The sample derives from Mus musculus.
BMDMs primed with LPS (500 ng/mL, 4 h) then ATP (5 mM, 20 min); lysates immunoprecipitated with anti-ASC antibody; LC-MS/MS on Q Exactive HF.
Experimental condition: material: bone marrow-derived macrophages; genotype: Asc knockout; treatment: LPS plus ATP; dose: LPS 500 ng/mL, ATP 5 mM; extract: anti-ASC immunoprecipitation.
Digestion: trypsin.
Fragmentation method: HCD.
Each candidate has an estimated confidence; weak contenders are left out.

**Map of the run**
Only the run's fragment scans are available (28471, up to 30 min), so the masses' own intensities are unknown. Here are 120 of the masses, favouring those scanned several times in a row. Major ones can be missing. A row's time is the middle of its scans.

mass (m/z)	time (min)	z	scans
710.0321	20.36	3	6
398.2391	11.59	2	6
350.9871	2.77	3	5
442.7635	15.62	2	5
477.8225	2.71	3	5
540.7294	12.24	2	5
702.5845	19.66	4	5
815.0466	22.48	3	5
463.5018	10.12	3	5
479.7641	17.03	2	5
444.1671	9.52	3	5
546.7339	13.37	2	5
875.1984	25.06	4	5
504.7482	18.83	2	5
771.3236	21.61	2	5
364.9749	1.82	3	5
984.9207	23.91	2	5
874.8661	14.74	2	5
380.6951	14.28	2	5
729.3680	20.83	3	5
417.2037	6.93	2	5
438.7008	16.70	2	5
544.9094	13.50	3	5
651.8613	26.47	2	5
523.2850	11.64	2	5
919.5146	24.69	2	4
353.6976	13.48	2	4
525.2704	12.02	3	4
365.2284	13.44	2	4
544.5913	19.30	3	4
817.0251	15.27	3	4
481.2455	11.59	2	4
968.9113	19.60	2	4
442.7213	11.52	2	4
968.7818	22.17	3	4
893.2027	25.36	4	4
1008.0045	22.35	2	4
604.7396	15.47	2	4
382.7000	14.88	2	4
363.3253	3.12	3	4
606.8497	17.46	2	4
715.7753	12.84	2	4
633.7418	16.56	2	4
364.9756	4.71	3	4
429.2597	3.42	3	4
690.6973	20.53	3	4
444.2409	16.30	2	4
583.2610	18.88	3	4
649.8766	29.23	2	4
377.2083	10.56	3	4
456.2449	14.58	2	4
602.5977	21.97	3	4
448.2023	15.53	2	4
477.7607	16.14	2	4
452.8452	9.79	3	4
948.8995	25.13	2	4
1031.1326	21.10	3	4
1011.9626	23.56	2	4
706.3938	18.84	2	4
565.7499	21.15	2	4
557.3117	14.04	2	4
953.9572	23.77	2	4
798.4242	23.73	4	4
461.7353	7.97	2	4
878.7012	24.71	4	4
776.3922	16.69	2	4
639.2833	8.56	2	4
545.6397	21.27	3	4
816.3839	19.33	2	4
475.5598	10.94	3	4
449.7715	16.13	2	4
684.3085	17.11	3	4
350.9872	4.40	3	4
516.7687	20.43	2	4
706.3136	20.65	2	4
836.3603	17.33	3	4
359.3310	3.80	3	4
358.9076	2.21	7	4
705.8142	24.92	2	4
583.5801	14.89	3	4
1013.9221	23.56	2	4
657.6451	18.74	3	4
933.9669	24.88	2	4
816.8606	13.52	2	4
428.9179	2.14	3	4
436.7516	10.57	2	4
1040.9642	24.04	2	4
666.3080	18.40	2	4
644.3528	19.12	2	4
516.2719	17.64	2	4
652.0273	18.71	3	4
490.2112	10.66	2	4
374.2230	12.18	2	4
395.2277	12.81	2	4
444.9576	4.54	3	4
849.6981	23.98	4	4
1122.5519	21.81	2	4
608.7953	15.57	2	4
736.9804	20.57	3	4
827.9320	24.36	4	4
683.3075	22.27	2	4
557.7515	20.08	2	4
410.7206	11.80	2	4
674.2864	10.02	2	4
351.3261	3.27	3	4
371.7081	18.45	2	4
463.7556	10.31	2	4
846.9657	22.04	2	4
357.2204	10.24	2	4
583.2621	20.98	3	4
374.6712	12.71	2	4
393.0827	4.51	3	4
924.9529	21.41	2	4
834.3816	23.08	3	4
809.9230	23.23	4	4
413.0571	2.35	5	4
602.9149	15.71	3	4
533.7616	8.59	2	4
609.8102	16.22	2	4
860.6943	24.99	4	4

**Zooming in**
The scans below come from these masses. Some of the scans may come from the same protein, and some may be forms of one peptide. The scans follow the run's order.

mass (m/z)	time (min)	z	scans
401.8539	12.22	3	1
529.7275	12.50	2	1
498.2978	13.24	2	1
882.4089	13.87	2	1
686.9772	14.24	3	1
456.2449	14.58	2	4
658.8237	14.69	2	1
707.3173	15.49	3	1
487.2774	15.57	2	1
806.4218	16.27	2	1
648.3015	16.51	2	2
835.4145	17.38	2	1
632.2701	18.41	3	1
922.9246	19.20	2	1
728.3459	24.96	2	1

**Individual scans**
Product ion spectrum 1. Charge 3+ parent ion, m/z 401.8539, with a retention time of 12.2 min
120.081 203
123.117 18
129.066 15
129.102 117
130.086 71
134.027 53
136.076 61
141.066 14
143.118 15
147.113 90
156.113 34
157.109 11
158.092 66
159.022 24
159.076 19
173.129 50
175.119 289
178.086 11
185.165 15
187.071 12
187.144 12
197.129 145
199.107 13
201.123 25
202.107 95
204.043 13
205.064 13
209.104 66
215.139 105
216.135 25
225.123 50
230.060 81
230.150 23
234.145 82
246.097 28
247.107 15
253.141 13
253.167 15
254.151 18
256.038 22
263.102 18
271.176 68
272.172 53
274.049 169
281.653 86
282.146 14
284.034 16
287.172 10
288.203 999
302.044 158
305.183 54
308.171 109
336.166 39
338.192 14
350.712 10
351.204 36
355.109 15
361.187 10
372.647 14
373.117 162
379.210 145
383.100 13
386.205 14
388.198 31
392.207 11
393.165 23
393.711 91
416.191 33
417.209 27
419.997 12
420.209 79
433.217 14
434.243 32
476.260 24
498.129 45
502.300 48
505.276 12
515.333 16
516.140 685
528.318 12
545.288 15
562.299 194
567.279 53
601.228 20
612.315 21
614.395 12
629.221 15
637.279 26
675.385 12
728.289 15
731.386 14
Candidate peptides:
1) AHVAPC[+58.0055]FDASK	probable, 90%
Source protein: Filamin-A (Flna, Q8BTM8)
Identified fragments:
120.081,immonium F
129.102,y(1)-H2O
130.086,y(1)-NH3
147.113,y(1)
209.104,b(2)
216.135,y(2)-H2O
234.145,y(2)
287.172,y(3)-H2O
305.183,y(3)
308.171,b(3)
379.210,b(4)
420.209,y(4)
476.260,b(5)
567.279,y(5)
637.279,b(6)
728.289,y(6)

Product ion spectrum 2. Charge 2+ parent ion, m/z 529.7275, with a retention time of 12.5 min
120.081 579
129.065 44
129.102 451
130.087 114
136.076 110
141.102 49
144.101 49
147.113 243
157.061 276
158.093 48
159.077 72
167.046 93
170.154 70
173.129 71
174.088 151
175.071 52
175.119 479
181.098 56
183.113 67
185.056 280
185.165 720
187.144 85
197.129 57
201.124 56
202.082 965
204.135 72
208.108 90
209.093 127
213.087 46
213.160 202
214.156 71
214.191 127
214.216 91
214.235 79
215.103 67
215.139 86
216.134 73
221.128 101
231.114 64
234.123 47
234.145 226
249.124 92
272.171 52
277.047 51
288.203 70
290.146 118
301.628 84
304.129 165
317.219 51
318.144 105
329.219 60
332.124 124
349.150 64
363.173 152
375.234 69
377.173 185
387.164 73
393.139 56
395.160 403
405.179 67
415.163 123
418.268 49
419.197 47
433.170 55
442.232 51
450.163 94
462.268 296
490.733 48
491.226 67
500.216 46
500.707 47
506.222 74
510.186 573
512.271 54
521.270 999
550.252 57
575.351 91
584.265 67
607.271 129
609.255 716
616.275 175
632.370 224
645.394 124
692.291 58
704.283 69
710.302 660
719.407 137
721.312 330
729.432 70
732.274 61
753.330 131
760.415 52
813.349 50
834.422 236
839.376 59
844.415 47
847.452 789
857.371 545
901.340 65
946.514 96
Candidate peptides:
1) SNFTVDC[+58.0055]SK	probable, 90%
Source protein: Filamin-A (Flna, Q8BTM8)
Identified fragments:
120.081,immonium F
129.102,y(1)-H2O
130.087,y(1)-NH3
147.113,y(1)
174.088,a(2)
185.056,b(2)-NH3
202.082,b(2)
216.134,y(2)-H2O
234.145,y(2)
332.124,b(3)-NH3
349.150,b(3)
395.160,y(3)
433.170,b(4)-NH3
510.186,y(4)
609.255,y(5)
692.291,y(6)-H2O
710.302,y(6)
857.371,y(7)

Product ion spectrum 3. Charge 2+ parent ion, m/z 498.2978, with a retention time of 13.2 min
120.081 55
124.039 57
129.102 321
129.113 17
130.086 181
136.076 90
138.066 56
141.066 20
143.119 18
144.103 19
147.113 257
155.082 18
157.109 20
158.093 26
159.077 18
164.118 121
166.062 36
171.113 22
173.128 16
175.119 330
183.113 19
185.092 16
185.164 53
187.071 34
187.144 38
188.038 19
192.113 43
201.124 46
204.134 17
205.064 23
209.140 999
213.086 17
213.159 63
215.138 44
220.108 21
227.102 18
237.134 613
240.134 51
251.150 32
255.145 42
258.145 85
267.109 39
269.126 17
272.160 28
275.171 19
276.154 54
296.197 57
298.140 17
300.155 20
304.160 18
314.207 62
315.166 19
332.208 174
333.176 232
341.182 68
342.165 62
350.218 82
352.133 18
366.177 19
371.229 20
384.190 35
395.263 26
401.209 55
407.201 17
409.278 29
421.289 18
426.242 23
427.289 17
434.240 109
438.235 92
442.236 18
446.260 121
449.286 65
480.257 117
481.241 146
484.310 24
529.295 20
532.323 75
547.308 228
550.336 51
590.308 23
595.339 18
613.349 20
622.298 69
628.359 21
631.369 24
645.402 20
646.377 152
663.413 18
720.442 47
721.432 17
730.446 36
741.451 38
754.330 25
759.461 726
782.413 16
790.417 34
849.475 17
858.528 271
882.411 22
Candidate peptides:
1) HVLVTLGEK	secure, 99%
Source protein: Myosin light polypeptide 6 (Myl6, Q60605)
Identified fragments:
129.102,y(1)-H2O
130.086,y(1)-NH3
143.119,LG-CO internal
147.113,y(1)
159.077,GE-CO internal
171.113,LG internal
173.128,VT-CO internal
183.113,VT-H2O internal
185.164,VL-CO internal
187.071,GE internal
187.144,TL-CO internal
201.124,VT internal
209.140,a(2)
213.159,VL internal
215.138,TL internal
237.134,b(2)
258.145,y(2)-H2O
272.160,TLG internal
276.154,y(2)
296.197,LVT-H2O internal
300.155,LGE internal
314.207,LVT internal
315.166,y(3)-H2O
333.176,y(3)
350.218,b(3)
371.229,y(7)-H2O++
421.289,a(4)
427.289,LVTL internal
446.260,y(4)
449.286,b(4)
529.295,y(5)-H2O
532.323,b(5)-H2O
547.308,y(5)
550.336,b(5)
645.402,b(6)-H2O
646.377,y(6)
663.413,b(6)
720.442,b(7)
741.451,y(7)-H2O
759.461,y(7)
849.475,b(8)
858.528,y(8)

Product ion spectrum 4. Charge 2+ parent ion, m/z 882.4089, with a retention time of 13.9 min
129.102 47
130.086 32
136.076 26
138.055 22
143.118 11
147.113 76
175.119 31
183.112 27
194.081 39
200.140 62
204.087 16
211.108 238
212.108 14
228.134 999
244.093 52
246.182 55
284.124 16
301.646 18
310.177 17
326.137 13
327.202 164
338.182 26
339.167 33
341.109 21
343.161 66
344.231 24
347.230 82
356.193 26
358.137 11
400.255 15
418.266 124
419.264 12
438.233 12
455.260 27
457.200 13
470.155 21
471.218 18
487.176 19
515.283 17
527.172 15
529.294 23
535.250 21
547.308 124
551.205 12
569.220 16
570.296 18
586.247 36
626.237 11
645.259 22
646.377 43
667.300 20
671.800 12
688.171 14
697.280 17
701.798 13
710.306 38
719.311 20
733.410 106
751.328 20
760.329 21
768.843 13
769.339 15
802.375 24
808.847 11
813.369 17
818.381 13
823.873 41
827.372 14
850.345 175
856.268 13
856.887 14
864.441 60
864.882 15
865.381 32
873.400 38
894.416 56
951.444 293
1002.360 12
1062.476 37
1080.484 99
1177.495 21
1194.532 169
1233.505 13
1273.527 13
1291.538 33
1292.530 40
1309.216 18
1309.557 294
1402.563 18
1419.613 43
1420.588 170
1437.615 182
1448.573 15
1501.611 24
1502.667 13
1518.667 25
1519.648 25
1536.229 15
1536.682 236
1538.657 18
Candidate peptides:
1) VQVQDNEGC[+58.0055]SVEATVK	probable, 90%
Source protein: Filamin-A (Flna, Q8BTM8)
Identified fragments:
129.102,y(1)-H2O
130.086,y(1)-NH3
147.113,y(1)
200.140,a(2)
211.108,b(2)-NH3
228.134,b(2)
244.093,QD internal
246.182,y(2)
310.177,b(3)-NH3
327.202,b(3)
343.161,VQD internal
347.230,y(3)
356.193,QVQ internal
358.137,QDN internal
400.255,y(4)-H2O
418.266,y(4)
438.233,b(4)-NH3
455.260,b(4)
471.218,QVQD internal
487.176,QDNE internal
529.294,y(5)-H2O
547.308,y(5)
646.377,y(6)
667.300,b(6)-NH3
710.306,y(13)-H2O++
719.311,y(13)++
733.410,y(7)
760.329,y(14)-NH3++
768.843,y(14)++
769.339,y(14)++ iso1
813.369,b(7)
823.873,y(15)-H2O++
873.400,precursor-H2O++
894.416,y(8)
951.444,y(9)
1062.476,y(10)-H2O
1080.484,y(10)
1177.495,y(11)-NH3
1194.532,y(11)
1291.538,y(12)-H2O
1292.530,y(12)-NH3
1309.557,y(12)
1419.613,y(13)-H2O
1420.588,y(13)-NH3
1437.615,y(13)
1501.611,b(14)-NH3
1519.648,y(14)-NH3
1536.682,y(14)

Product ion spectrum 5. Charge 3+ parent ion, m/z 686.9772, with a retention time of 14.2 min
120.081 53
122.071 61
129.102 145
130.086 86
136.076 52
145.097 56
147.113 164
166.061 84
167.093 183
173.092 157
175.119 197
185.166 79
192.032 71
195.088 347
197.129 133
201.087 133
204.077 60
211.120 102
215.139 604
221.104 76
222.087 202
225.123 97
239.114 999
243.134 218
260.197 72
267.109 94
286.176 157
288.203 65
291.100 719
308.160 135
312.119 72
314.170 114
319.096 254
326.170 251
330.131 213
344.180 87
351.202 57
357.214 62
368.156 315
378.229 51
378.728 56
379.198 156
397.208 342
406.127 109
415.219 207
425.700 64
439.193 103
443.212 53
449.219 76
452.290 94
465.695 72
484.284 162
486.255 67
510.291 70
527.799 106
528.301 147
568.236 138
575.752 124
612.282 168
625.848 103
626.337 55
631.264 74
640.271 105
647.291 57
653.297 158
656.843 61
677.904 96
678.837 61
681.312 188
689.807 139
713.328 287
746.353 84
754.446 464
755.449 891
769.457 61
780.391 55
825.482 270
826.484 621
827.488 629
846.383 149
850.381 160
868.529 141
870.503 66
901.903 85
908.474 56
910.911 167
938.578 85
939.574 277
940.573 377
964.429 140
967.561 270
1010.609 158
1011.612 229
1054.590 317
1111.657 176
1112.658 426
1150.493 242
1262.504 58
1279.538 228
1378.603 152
Candidate peptides:
1) THEAEIVEGENHTYC[+58.0055]IR	probable, 90%
Source protein: Filamin-A (Flna, Q8BTM8)
Identified fragments:
136.076,immonium Y
175.119,y(1)
211.120,a(2)
221.104,b(2)-H2O
239.114,b(2)
288.203,y(2)
312.119,EAE-H2O internal
314.170,AEI internal
330.131,EAE internal
368.156,b(3)
425.700,y(6)++
439.193,b(4)
443.212,EAEI internal
449.219,y(3)
568.236,b(5)
575.752,y(9)++
612.282,y(4)
631.264,y(10)-H2O++
640.271,y(10)++
653.297,y(16)+++
681.312,b(6)
689.807,y(11)++
713.328,y(5)
746.353,y(12)++
780.391,b(7)
846.383,y(14)++
850.381,y(6)
901.903,y(15)-H2O++
910.911,y(15)++
964.429,y(7)
1150.493,y(9)
1262.504,y(10)-NH3
1279.538,y(10)
1378.603,y(11)

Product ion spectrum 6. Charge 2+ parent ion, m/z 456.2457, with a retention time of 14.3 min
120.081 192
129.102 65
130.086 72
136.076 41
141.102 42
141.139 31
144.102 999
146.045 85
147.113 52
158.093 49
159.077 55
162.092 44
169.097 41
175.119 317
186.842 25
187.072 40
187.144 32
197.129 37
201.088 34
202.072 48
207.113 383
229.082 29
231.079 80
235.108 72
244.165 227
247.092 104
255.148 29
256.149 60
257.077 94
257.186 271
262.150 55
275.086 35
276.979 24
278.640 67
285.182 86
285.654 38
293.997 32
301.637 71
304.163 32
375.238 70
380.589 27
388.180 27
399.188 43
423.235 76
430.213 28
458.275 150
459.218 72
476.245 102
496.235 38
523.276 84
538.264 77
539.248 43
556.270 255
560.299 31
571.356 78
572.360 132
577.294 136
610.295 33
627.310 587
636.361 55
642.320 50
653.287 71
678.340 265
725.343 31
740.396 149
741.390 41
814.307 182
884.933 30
Candidate peptides:
1) KM[Oxidation]ISTTSK	probable, 90%
Source protein: Bromodomain PHD finger transcription factor (Bptf, A2A654)
Identified fragments:
129.102,y(1)-H2O
130.086,y(1)-NH3
147.113,y(1)
459.218,b(4)-NH3
476.245,b(4)
523.276,y(5)
577.294,b(5)
636.361,y(6)
678.340,b(6)

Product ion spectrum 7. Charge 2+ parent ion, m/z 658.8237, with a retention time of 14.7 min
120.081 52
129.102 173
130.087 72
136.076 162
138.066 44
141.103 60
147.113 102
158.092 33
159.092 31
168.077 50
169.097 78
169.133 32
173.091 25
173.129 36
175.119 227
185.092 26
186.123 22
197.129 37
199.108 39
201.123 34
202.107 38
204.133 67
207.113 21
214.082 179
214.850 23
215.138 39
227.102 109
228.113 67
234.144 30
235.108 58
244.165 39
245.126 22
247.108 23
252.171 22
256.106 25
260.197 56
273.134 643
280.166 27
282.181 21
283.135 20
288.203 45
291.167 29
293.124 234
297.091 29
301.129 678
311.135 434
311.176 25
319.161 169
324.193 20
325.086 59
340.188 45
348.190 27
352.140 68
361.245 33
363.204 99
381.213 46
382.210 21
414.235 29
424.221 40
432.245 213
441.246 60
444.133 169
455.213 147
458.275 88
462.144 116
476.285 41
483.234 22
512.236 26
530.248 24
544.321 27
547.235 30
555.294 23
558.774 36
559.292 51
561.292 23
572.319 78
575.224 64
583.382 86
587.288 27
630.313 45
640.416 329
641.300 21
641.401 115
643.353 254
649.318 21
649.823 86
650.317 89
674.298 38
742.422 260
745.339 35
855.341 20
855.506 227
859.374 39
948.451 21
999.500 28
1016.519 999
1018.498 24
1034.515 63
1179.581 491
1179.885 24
Candidate peptides:
1) HYC[+58.0055]IVANPVSR	probable, 90%
Source protein: Major vault protein (Mvp, Q9EQK5)
Identified fragments:
136.076,immonium Y
158.092,y(1)-NH3
169.133,PV-CO internal
175.119,y(1)
197.129,PV internal
245.126,y(2)-NH3
273.134,a(2)
297.091,YC[+58.0055]-CO internal
301.129,b(2)
325.086,YC[+58.0055] internal
363.204,y(7)-NH3++
382.210,VANP internal
441.246,y(4)-NH3
444.133,b(3)-H2O
458.275,y(4)
462.144,b(3)
547.235,a(4)
555.294,y(5)-NH3
572.319,y(5)
575.224,b(4)
643.353,y(6)
649.823,precursor-H2O++
650.317,precursor-NH3++
674.298,b(5)
742.422,y(7)
745.339,b(6)
855.506,y(8)
859.374,b(7)
999.500,y(9)-NH3
1016.519,y(9)
1179.581,y(10)

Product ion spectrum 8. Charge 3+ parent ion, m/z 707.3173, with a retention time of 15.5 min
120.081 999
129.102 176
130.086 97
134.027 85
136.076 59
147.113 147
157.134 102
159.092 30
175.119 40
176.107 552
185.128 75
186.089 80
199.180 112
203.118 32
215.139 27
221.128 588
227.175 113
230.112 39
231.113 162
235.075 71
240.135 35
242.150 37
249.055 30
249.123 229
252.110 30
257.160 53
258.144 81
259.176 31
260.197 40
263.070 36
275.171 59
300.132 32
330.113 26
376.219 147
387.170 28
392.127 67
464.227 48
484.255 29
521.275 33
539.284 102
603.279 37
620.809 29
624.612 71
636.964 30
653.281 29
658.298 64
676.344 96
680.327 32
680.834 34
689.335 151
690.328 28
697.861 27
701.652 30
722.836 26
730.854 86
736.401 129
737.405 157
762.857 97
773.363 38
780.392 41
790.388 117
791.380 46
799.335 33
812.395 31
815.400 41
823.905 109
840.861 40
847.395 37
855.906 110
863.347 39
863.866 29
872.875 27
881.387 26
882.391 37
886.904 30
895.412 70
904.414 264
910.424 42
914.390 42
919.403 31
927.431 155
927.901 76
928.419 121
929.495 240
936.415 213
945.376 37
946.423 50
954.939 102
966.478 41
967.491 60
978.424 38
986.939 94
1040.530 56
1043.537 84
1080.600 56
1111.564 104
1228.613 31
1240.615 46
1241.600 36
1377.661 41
Candidate peptides:
1) FTC[+58.0055]SVM[+15.9949]HEALHNHYTQK	probable, 90%
Identified fragments:
120.081,immonium F
129.102,y(1)-H2O
130.086,y(1)-NH3
136.076,immonium Y
147.113,y(1)
157.134,AL-CO internal
185.128,AL internal
221.128,a(2)
230.112,TQ internal
231.113,b(2)-H2O
235.075,TC[+58.0055]-CO internal
249.055,C[+58.0055]S internal
249.123,b(2)
252.110,HN internal
257.160,y(2)-H2O
258.144,y(2)-NH3
263.070,TC[+58.0055] internal
275.171,y(2)
376.219,y(3)
392.127,b(3)-H2O
464.227,y(7)++
521.275,y(4)-H2O
539.284,y(4)
620.809,y(10)++
624.612,y(15)+++
658.298,y(16)+++
676.344,y(5)
680.327,y(11)-H2O++
680.834,y(11)-NH3++
689.335,y(11)++
701.652,precursor-NH3+++
730.854,y(12)-CH4SO++
762.857,y(12)++
773.363,y(6)-NH3
780.392,y(13)-CH4SO++
790.388,y(6)
812.395,y(13)++
823.905,y(14)-CH4SO++
847.395,y(14)-NH3++
855.906,y(14)++
863.866,b(14)-H2O++
872.875,b(14)++
904.414,y(15)-CH4SO++
910.424,y(7)-NH3
914.390,b(15)-H2O++
927.431,y(7)
927.901,y(15)-NH3++
936.415,y(15)++
945.376,b(8)-CH4SO
954.939,y(16)-CH4SO++
978.424,b(16)-H2O++
986.939,y(16)++
1040.530,y(8)
1111.564,y(9)
1240.615,y(10)
1377.661,y(11)

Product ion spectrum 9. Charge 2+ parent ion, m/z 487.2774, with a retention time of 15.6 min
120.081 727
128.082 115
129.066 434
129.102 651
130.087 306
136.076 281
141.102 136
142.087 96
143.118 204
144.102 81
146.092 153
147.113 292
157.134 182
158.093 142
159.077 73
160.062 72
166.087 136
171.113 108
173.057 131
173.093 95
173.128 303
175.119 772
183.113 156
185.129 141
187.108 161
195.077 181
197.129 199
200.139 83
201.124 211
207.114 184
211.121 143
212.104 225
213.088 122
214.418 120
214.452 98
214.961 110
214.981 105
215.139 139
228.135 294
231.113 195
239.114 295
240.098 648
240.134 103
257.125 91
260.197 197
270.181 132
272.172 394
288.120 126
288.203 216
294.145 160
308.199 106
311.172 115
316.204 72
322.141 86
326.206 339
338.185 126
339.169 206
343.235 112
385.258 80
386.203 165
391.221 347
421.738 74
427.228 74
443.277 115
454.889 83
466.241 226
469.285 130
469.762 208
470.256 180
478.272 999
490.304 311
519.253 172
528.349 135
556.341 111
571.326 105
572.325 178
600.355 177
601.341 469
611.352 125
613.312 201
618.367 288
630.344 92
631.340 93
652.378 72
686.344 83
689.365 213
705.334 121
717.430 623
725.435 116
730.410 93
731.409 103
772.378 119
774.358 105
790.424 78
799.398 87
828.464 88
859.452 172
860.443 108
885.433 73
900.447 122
Candidate peptides: unassigned

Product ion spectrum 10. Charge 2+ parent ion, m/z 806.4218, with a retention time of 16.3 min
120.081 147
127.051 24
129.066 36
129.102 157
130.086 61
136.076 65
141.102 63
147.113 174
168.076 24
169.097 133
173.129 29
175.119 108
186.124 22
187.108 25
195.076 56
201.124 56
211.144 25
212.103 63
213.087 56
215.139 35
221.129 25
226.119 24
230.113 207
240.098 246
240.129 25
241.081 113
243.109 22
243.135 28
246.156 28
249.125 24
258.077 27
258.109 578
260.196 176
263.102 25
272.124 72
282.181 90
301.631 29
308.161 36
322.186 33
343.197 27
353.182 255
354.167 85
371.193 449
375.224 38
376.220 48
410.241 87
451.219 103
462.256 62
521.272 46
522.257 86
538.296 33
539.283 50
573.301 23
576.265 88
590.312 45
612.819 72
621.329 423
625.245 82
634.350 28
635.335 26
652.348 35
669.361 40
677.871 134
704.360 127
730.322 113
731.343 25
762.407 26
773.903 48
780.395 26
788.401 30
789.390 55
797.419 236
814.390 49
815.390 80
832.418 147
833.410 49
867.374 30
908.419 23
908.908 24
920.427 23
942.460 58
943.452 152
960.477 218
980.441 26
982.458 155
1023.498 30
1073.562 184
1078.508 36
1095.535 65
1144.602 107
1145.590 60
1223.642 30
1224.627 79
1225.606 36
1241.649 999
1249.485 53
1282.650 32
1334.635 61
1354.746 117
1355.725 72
Candidate peptides:
1) QELPALQQNQSDLK	secure, 99%
Source protein: Actin cross-linking family 7 (Macf1, B1ARU4)
Identified fragments:
129.102,y(1)-H2O
130.086,y(1)-NH3
141.102,PA-CO internal
147.113,y(1)
169.097,PA internal
211.144,LP internal
215.139,EL-CO internal
230.113,a(2)
240.098,b(2)-H2O
241.081,b(2)-NH3
243.109,QN internal
243.135,EL internal
258.109,b(2)
260.196,y(2)
282.181,LPA internal
343.197,a(3)
353.182,b(3)-H2O
354.167,b(3)-NH3
371.193,b(3)
375.224,y(3)
410.241,PALQ internal
451.219,b(4)-NH3
462.256,y(4)
521.272,b(5)-H2O
522.257,b(5)-NH3
538.296,PALQQ internal
539.283,b(5)
590.312,y(5)
612.819,y(11)-NH3++
621.329,y(11)++
634.350,b(6)-H2O
635.335,b(6)-NH3
669.361,y(12)-NH3++
677.871,y(12)++
704.360,y(6)
797.419,precursor-H2O++
815.390,y(7)-NH3
832.418,y(7)
942.460,y(8)-H2O
943.452,y(8)-NH3
960.477,y(8)
1073.562,y(9)
1144.602,y(10)
1223.642,y(11)-H2O
1224.627,y(11)-NH3
1241.649,y(11)
1334.635,b(12)-H2O
1354.746,y(12)

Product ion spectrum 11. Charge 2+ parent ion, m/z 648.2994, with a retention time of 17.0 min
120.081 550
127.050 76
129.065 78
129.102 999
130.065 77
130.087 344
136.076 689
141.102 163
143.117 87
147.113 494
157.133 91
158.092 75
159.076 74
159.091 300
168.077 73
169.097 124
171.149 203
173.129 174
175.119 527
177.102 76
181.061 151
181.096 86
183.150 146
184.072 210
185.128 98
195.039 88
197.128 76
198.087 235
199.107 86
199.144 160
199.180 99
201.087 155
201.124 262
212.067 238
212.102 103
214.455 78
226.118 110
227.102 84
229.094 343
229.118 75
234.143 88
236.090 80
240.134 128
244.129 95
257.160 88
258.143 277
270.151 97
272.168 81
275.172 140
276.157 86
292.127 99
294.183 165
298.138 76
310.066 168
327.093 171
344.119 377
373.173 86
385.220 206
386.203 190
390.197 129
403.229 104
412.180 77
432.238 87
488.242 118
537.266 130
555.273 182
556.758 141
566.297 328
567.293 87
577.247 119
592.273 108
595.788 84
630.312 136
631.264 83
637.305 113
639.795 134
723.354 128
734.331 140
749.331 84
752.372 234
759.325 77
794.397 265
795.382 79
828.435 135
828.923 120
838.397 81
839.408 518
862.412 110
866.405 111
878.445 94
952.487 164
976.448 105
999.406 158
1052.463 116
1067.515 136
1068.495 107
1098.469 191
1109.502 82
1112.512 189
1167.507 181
Candidate peptides:
1) KDAEEWFN[Deamidated]QK	favoured, 80%
2) KDAEEWFNQ[Deamidated]K	outside chance, 20%
Source protein: Keratin, type I cytoskeletal 10 (Krt10, P02535) (or a close relative), a common contaminant
Identified fragments (best match):
120.081,immonium F
129.102,y(1)-H2O
130.087,y(1)-NH3
147.113,y(1)
159.091,immonium W
226.118,b(2)-H2O
227.102,b(2)-NH3
244.129,b(2)
257.160,y(2)-H2O
258.143,y(2)-NH3
275.172,y(2)
298.138,b(3)-NH3
373.173,y(3)-NH3
390.197,y(3)
537.266,y(4)
639.795,precursor-NH3++
723.354,y(5)
759.325,b(6)
1052.463,y(8)
1167.507,y(9)

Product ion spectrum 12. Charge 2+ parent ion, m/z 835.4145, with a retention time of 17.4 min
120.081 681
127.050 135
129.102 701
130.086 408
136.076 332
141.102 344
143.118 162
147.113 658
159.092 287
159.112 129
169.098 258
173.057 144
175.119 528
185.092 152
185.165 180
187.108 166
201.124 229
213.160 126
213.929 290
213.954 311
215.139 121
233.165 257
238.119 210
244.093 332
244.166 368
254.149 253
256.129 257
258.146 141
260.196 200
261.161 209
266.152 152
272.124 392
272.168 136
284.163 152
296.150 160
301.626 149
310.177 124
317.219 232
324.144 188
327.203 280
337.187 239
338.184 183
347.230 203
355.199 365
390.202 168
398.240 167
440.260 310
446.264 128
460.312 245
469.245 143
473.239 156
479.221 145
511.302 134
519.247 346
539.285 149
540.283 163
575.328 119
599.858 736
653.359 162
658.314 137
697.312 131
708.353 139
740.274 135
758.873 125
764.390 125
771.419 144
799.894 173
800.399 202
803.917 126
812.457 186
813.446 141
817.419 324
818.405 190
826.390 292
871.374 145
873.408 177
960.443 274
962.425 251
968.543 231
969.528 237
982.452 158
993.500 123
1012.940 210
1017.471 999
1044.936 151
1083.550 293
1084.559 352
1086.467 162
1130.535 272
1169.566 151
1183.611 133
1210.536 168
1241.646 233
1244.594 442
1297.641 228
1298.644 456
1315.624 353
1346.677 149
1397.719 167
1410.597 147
Candidate peptides:
1) APSVANIGSHC[+58.0055]DLSLK	probable, 90%
Source protein: Filamin-A (Flna, Q8BTM8)
Identified fragments:
129.102,y(1)-H2O
130.086,y(1)-NH3
141.102,a(2)
147.113,y(1)
169.098,b(2)
238.119,b(3)-H2O
256.129,b(3)
258.146,SVA internal
260.196,y(2)
266.152,PSV-H2O internal
284.163,PSV internal
327.203,a(4)
337.187,b(4)-H2O
347.230,y(3)
355.199,b(4)
398.240,VANI internal
460.312,y(4)
540.283,b(6)
653.359,b(7)
658.314,y(12)++
697.312,b(14)-NH3++
799.894,y(15)++
800.399,y(15)++ iso1
873.408,y(7)
960.443,y(8)
1017.471,y(9)
1130.535,y(10)
1210.536,b(12)
1244.594,y(11)
1297.641,y(12)-H2O
1315.624,y(12)

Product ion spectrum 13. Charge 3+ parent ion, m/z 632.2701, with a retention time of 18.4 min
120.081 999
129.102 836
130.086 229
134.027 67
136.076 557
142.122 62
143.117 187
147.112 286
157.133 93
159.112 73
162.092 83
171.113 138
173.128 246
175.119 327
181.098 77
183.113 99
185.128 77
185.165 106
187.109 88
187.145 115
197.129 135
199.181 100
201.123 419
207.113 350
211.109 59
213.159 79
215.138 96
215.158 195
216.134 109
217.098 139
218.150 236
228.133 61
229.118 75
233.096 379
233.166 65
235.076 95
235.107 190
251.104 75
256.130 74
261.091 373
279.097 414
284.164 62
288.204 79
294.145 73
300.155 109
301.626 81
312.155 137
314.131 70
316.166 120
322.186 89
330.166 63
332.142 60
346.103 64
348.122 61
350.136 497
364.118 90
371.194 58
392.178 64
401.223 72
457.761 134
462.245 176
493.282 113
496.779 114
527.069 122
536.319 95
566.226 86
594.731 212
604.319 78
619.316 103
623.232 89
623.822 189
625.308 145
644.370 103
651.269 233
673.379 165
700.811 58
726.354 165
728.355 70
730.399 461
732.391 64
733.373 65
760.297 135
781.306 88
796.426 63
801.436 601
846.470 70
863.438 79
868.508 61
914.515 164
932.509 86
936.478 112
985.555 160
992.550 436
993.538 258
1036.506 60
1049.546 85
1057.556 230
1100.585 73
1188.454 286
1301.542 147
Candidate peptides:
1) FSVC[+58.0055]VLGDQQHC[+58.0055]DEAK	probable, 90%
Source protein: a variant or close relative of Large ribosomal subunit protein uL1 (Rpl10a, P53026)
Identified fragments:
120.081,immonium F
129.102,y(1)-H2O
130.086,y(1)-NH3
147.112,y(1)
201.123,y(2)-NH3
207.113,a(2)
217.098,b(2)-H2O
218.150,y(2)
235.107,b(2)
316.166,b(3)-H2O
330.166,y(3)-NH3
348.122,SVC[+58.0055] internal
566.226,y(9)++
594.731,y(10)++
623.232,y(5)
651.269,y(11)++
700.811,y(12)++
760.297,y(6)
781.306,y(13)++
1188.454,y(10)
1301.542,y(11)
Probable second peptide in the scan: YDALAGHTLFR (2+, m/z 632.33): y(1) 175.119, b(2) 279.097, y(2) 322.186, b(3) 350.136, y(4) 536.319, y(5) 673.379, y(6) 730.399, y(7) 801.436, y(8) 914.515, y(9) 985.555, y(10) 1100.585

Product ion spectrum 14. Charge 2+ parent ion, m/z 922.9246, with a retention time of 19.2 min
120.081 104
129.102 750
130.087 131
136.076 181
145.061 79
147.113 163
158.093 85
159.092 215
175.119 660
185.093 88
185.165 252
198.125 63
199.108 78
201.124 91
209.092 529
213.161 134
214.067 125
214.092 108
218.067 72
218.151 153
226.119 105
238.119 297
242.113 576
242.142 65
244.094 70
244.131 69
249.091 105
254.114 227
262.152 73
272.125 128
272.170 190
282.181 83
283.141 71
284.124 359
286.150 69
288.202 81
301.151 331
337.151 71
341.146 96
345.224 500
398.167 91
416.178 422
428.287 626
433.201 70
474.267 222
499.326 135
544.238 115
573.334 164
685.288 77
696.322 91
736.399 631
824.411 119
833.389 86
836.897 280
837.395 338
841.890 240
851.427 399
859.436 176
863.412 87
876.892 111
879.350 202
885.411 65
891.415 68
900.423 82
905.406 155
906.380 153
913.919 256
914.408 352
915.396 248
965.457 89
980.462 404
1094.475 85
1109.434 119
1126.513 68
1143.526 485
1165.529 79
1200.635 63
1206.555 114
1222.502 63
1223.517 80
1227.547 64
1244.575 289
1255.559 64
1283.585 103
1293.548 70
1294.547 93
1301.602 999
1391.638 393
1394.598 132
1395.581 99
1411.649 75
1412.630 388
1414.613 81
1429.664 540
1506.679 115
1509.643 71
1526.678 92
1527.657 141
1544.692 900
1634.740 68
Candidate peptides:
1) NK[Carboxymethyl]DQGTYEDYVEGLR	uncertain, 50%
2) [Carboxymethyl]-NKDQGTYEDYVEGLR	outside chance, 15%
Source protein: Myosin light polypeptide 6 (Myl6, Q60605), if the peptide is right
Identified fragments (best match):
136.076,immonium Y
158.093,y(1)-NH3
175.119,y(1)
244.094,DQ internal
283.141,b(2)-H2O
284.124,b(2)-NH3
288.202,y(2)
301.151,b(2)
345.224,y(3)
398.167,b(3)-H2O
416.178,b(3)
474.267,y(4)
544.238,b(4)
573.334,y(5)
685.288,b(6)-NH3
736.399,y(6)
851.427,y(7)
913.919,precursor-H2O++
914.408,precursor-NH3++
980.462,y(8)
1109.434,b(9)
1126.513,y(9)-NH3
1143.526,y(9)
1227.547,y(10)-NH3
1244.575,y(10)
1283.585,y(11)-H2O
1301.602,y(11)
1411.649,y(12)-H2O
1412.630,y(12)-NH3
1429.664,y(12)
1526.678,y(13)-H2O
1527.657,y(13)-NH3
1544.692,y(13)

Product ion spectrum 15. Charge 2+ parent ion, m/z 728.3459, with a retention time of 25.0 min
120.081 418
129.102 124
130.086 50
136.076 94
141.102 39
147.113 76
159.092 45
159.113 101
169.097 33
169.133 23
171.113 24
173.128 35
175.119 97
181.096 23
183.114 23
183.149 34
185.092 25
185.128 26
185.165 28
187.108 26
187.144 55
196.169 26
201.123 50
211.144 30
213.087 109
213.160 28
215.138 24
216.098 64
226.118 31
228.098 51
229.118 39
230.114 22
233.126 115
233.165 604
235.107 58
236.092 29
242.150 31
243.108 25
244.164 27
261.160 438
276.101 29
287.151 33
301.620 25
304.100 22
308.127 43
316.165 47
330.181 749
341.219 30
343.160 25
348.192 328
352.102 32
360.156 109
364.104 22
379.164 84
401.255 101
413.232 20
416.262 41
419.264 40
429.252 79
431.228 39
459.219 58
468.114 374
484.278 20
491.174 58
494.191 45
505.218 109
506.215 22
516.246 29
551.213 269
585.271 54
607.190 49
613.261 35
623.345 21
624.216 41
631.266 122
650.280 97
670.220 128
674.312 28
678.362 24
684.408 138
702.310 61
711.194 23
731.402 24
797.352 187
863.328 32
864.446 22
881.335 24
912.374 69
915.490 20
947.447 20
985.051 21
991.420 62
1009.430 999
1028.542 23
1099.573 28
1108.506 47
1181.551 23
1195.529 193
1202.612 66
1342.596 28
Candidate peptides:
1) LFSVPDFVGDAC[+58.0055]K	probable, 90%
Source protein: Major vault protein (Mvp, Q9EQK5)
Identified fragments:
120.081,immonium F
129.102,y(1)-H2O
130.086,y(1)-NH3
147.113,y(1)
159.113,SV-CO internal
169.097,SV-H2O internal
185.092,PD-CO internal
187.108,SV internal
213.087,PD internal
233.165,a(2)
235.107,FS internal
261.160,b(2)
308.127,y(2)
330.181,b(3)-H2O
343.160,VGDA internal
348.192,b(3)
360.156,PDF internal
379.164,y(3)
429.252,b(4)-H2O
431.228,FSVP internal
494.191,y(4)
505.218,y(9)++
516.246,PDFVG internal
551.213,y(5)
650.280,y(6)
797.352,y(7)
912.374,y(8)
991.420,y(9)-H2O
1009.430,y(9)
1108.506,y(10)
1195.529,y(11)
1342.596,y(12)

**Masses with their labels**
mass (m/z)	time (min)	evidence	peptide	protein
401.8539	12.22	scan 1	AHVAPC[+58.0055]FDASK	Flna
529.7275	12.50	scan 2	SNFTVDC[+58.0055]SK	Flna
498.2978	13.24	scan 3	HVLVTLGEK	Myl6
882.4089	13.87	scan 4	VQVQDNEGC[+58.0055]SVEATVK	Flna
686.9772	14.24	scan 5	THEAEIVEGENHTYC[+58.0055]IR	Flna
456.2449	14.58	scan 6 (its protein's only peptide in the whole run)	KM[Oxidation]ISTTSK	Bptf (rests on one peptide)
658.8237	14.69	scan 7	HYC[+58.0055]IVANPVSR	Mvp
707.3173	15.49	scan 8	FTC[+58.0055]SVM[+15.9949]HEALHNHYTQK	-
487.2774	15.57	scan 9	unknown	-
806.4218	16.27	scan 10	QELPALQQNQSDLK	Macf1
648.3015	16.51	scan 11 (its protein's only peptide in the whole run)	KDAEEWFN[Deamidated]QK (site uncertain)	Krt10 (or a close relative), a contaminant (rests on one peptide)
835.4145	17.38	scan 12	APSVANIGSHC[+58.0055]DLSLK	Flna
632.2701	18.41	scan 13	FSVC[+58.0055]VLGDQQHC[+58.0055]DEAK	a variant or close relative of Rpl10a
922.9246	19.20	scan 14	NK[Carboxymethyl]DQGTYEDYVEGLR (uncertain)	Myl6, if the peptide is right
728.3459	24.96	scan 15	LFSVPDFVGDAC[+58.0055]K	Mvp

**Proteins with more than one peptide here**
- Scans 1, 2, 4, 5 and 12: 5 peptides of Filamin-A (Flna, Q8BTM8). These scans cover residues 709-724, 1152-1162, 2150-2165, 2185-2201 and 2576-2584 of its 2647 residues.
- Scans 7 and 15: 2 peptides of Major vault protein (Mvp, Q9EQK5). These scans cover residues 57-67 and 561-573 of its 861 residues.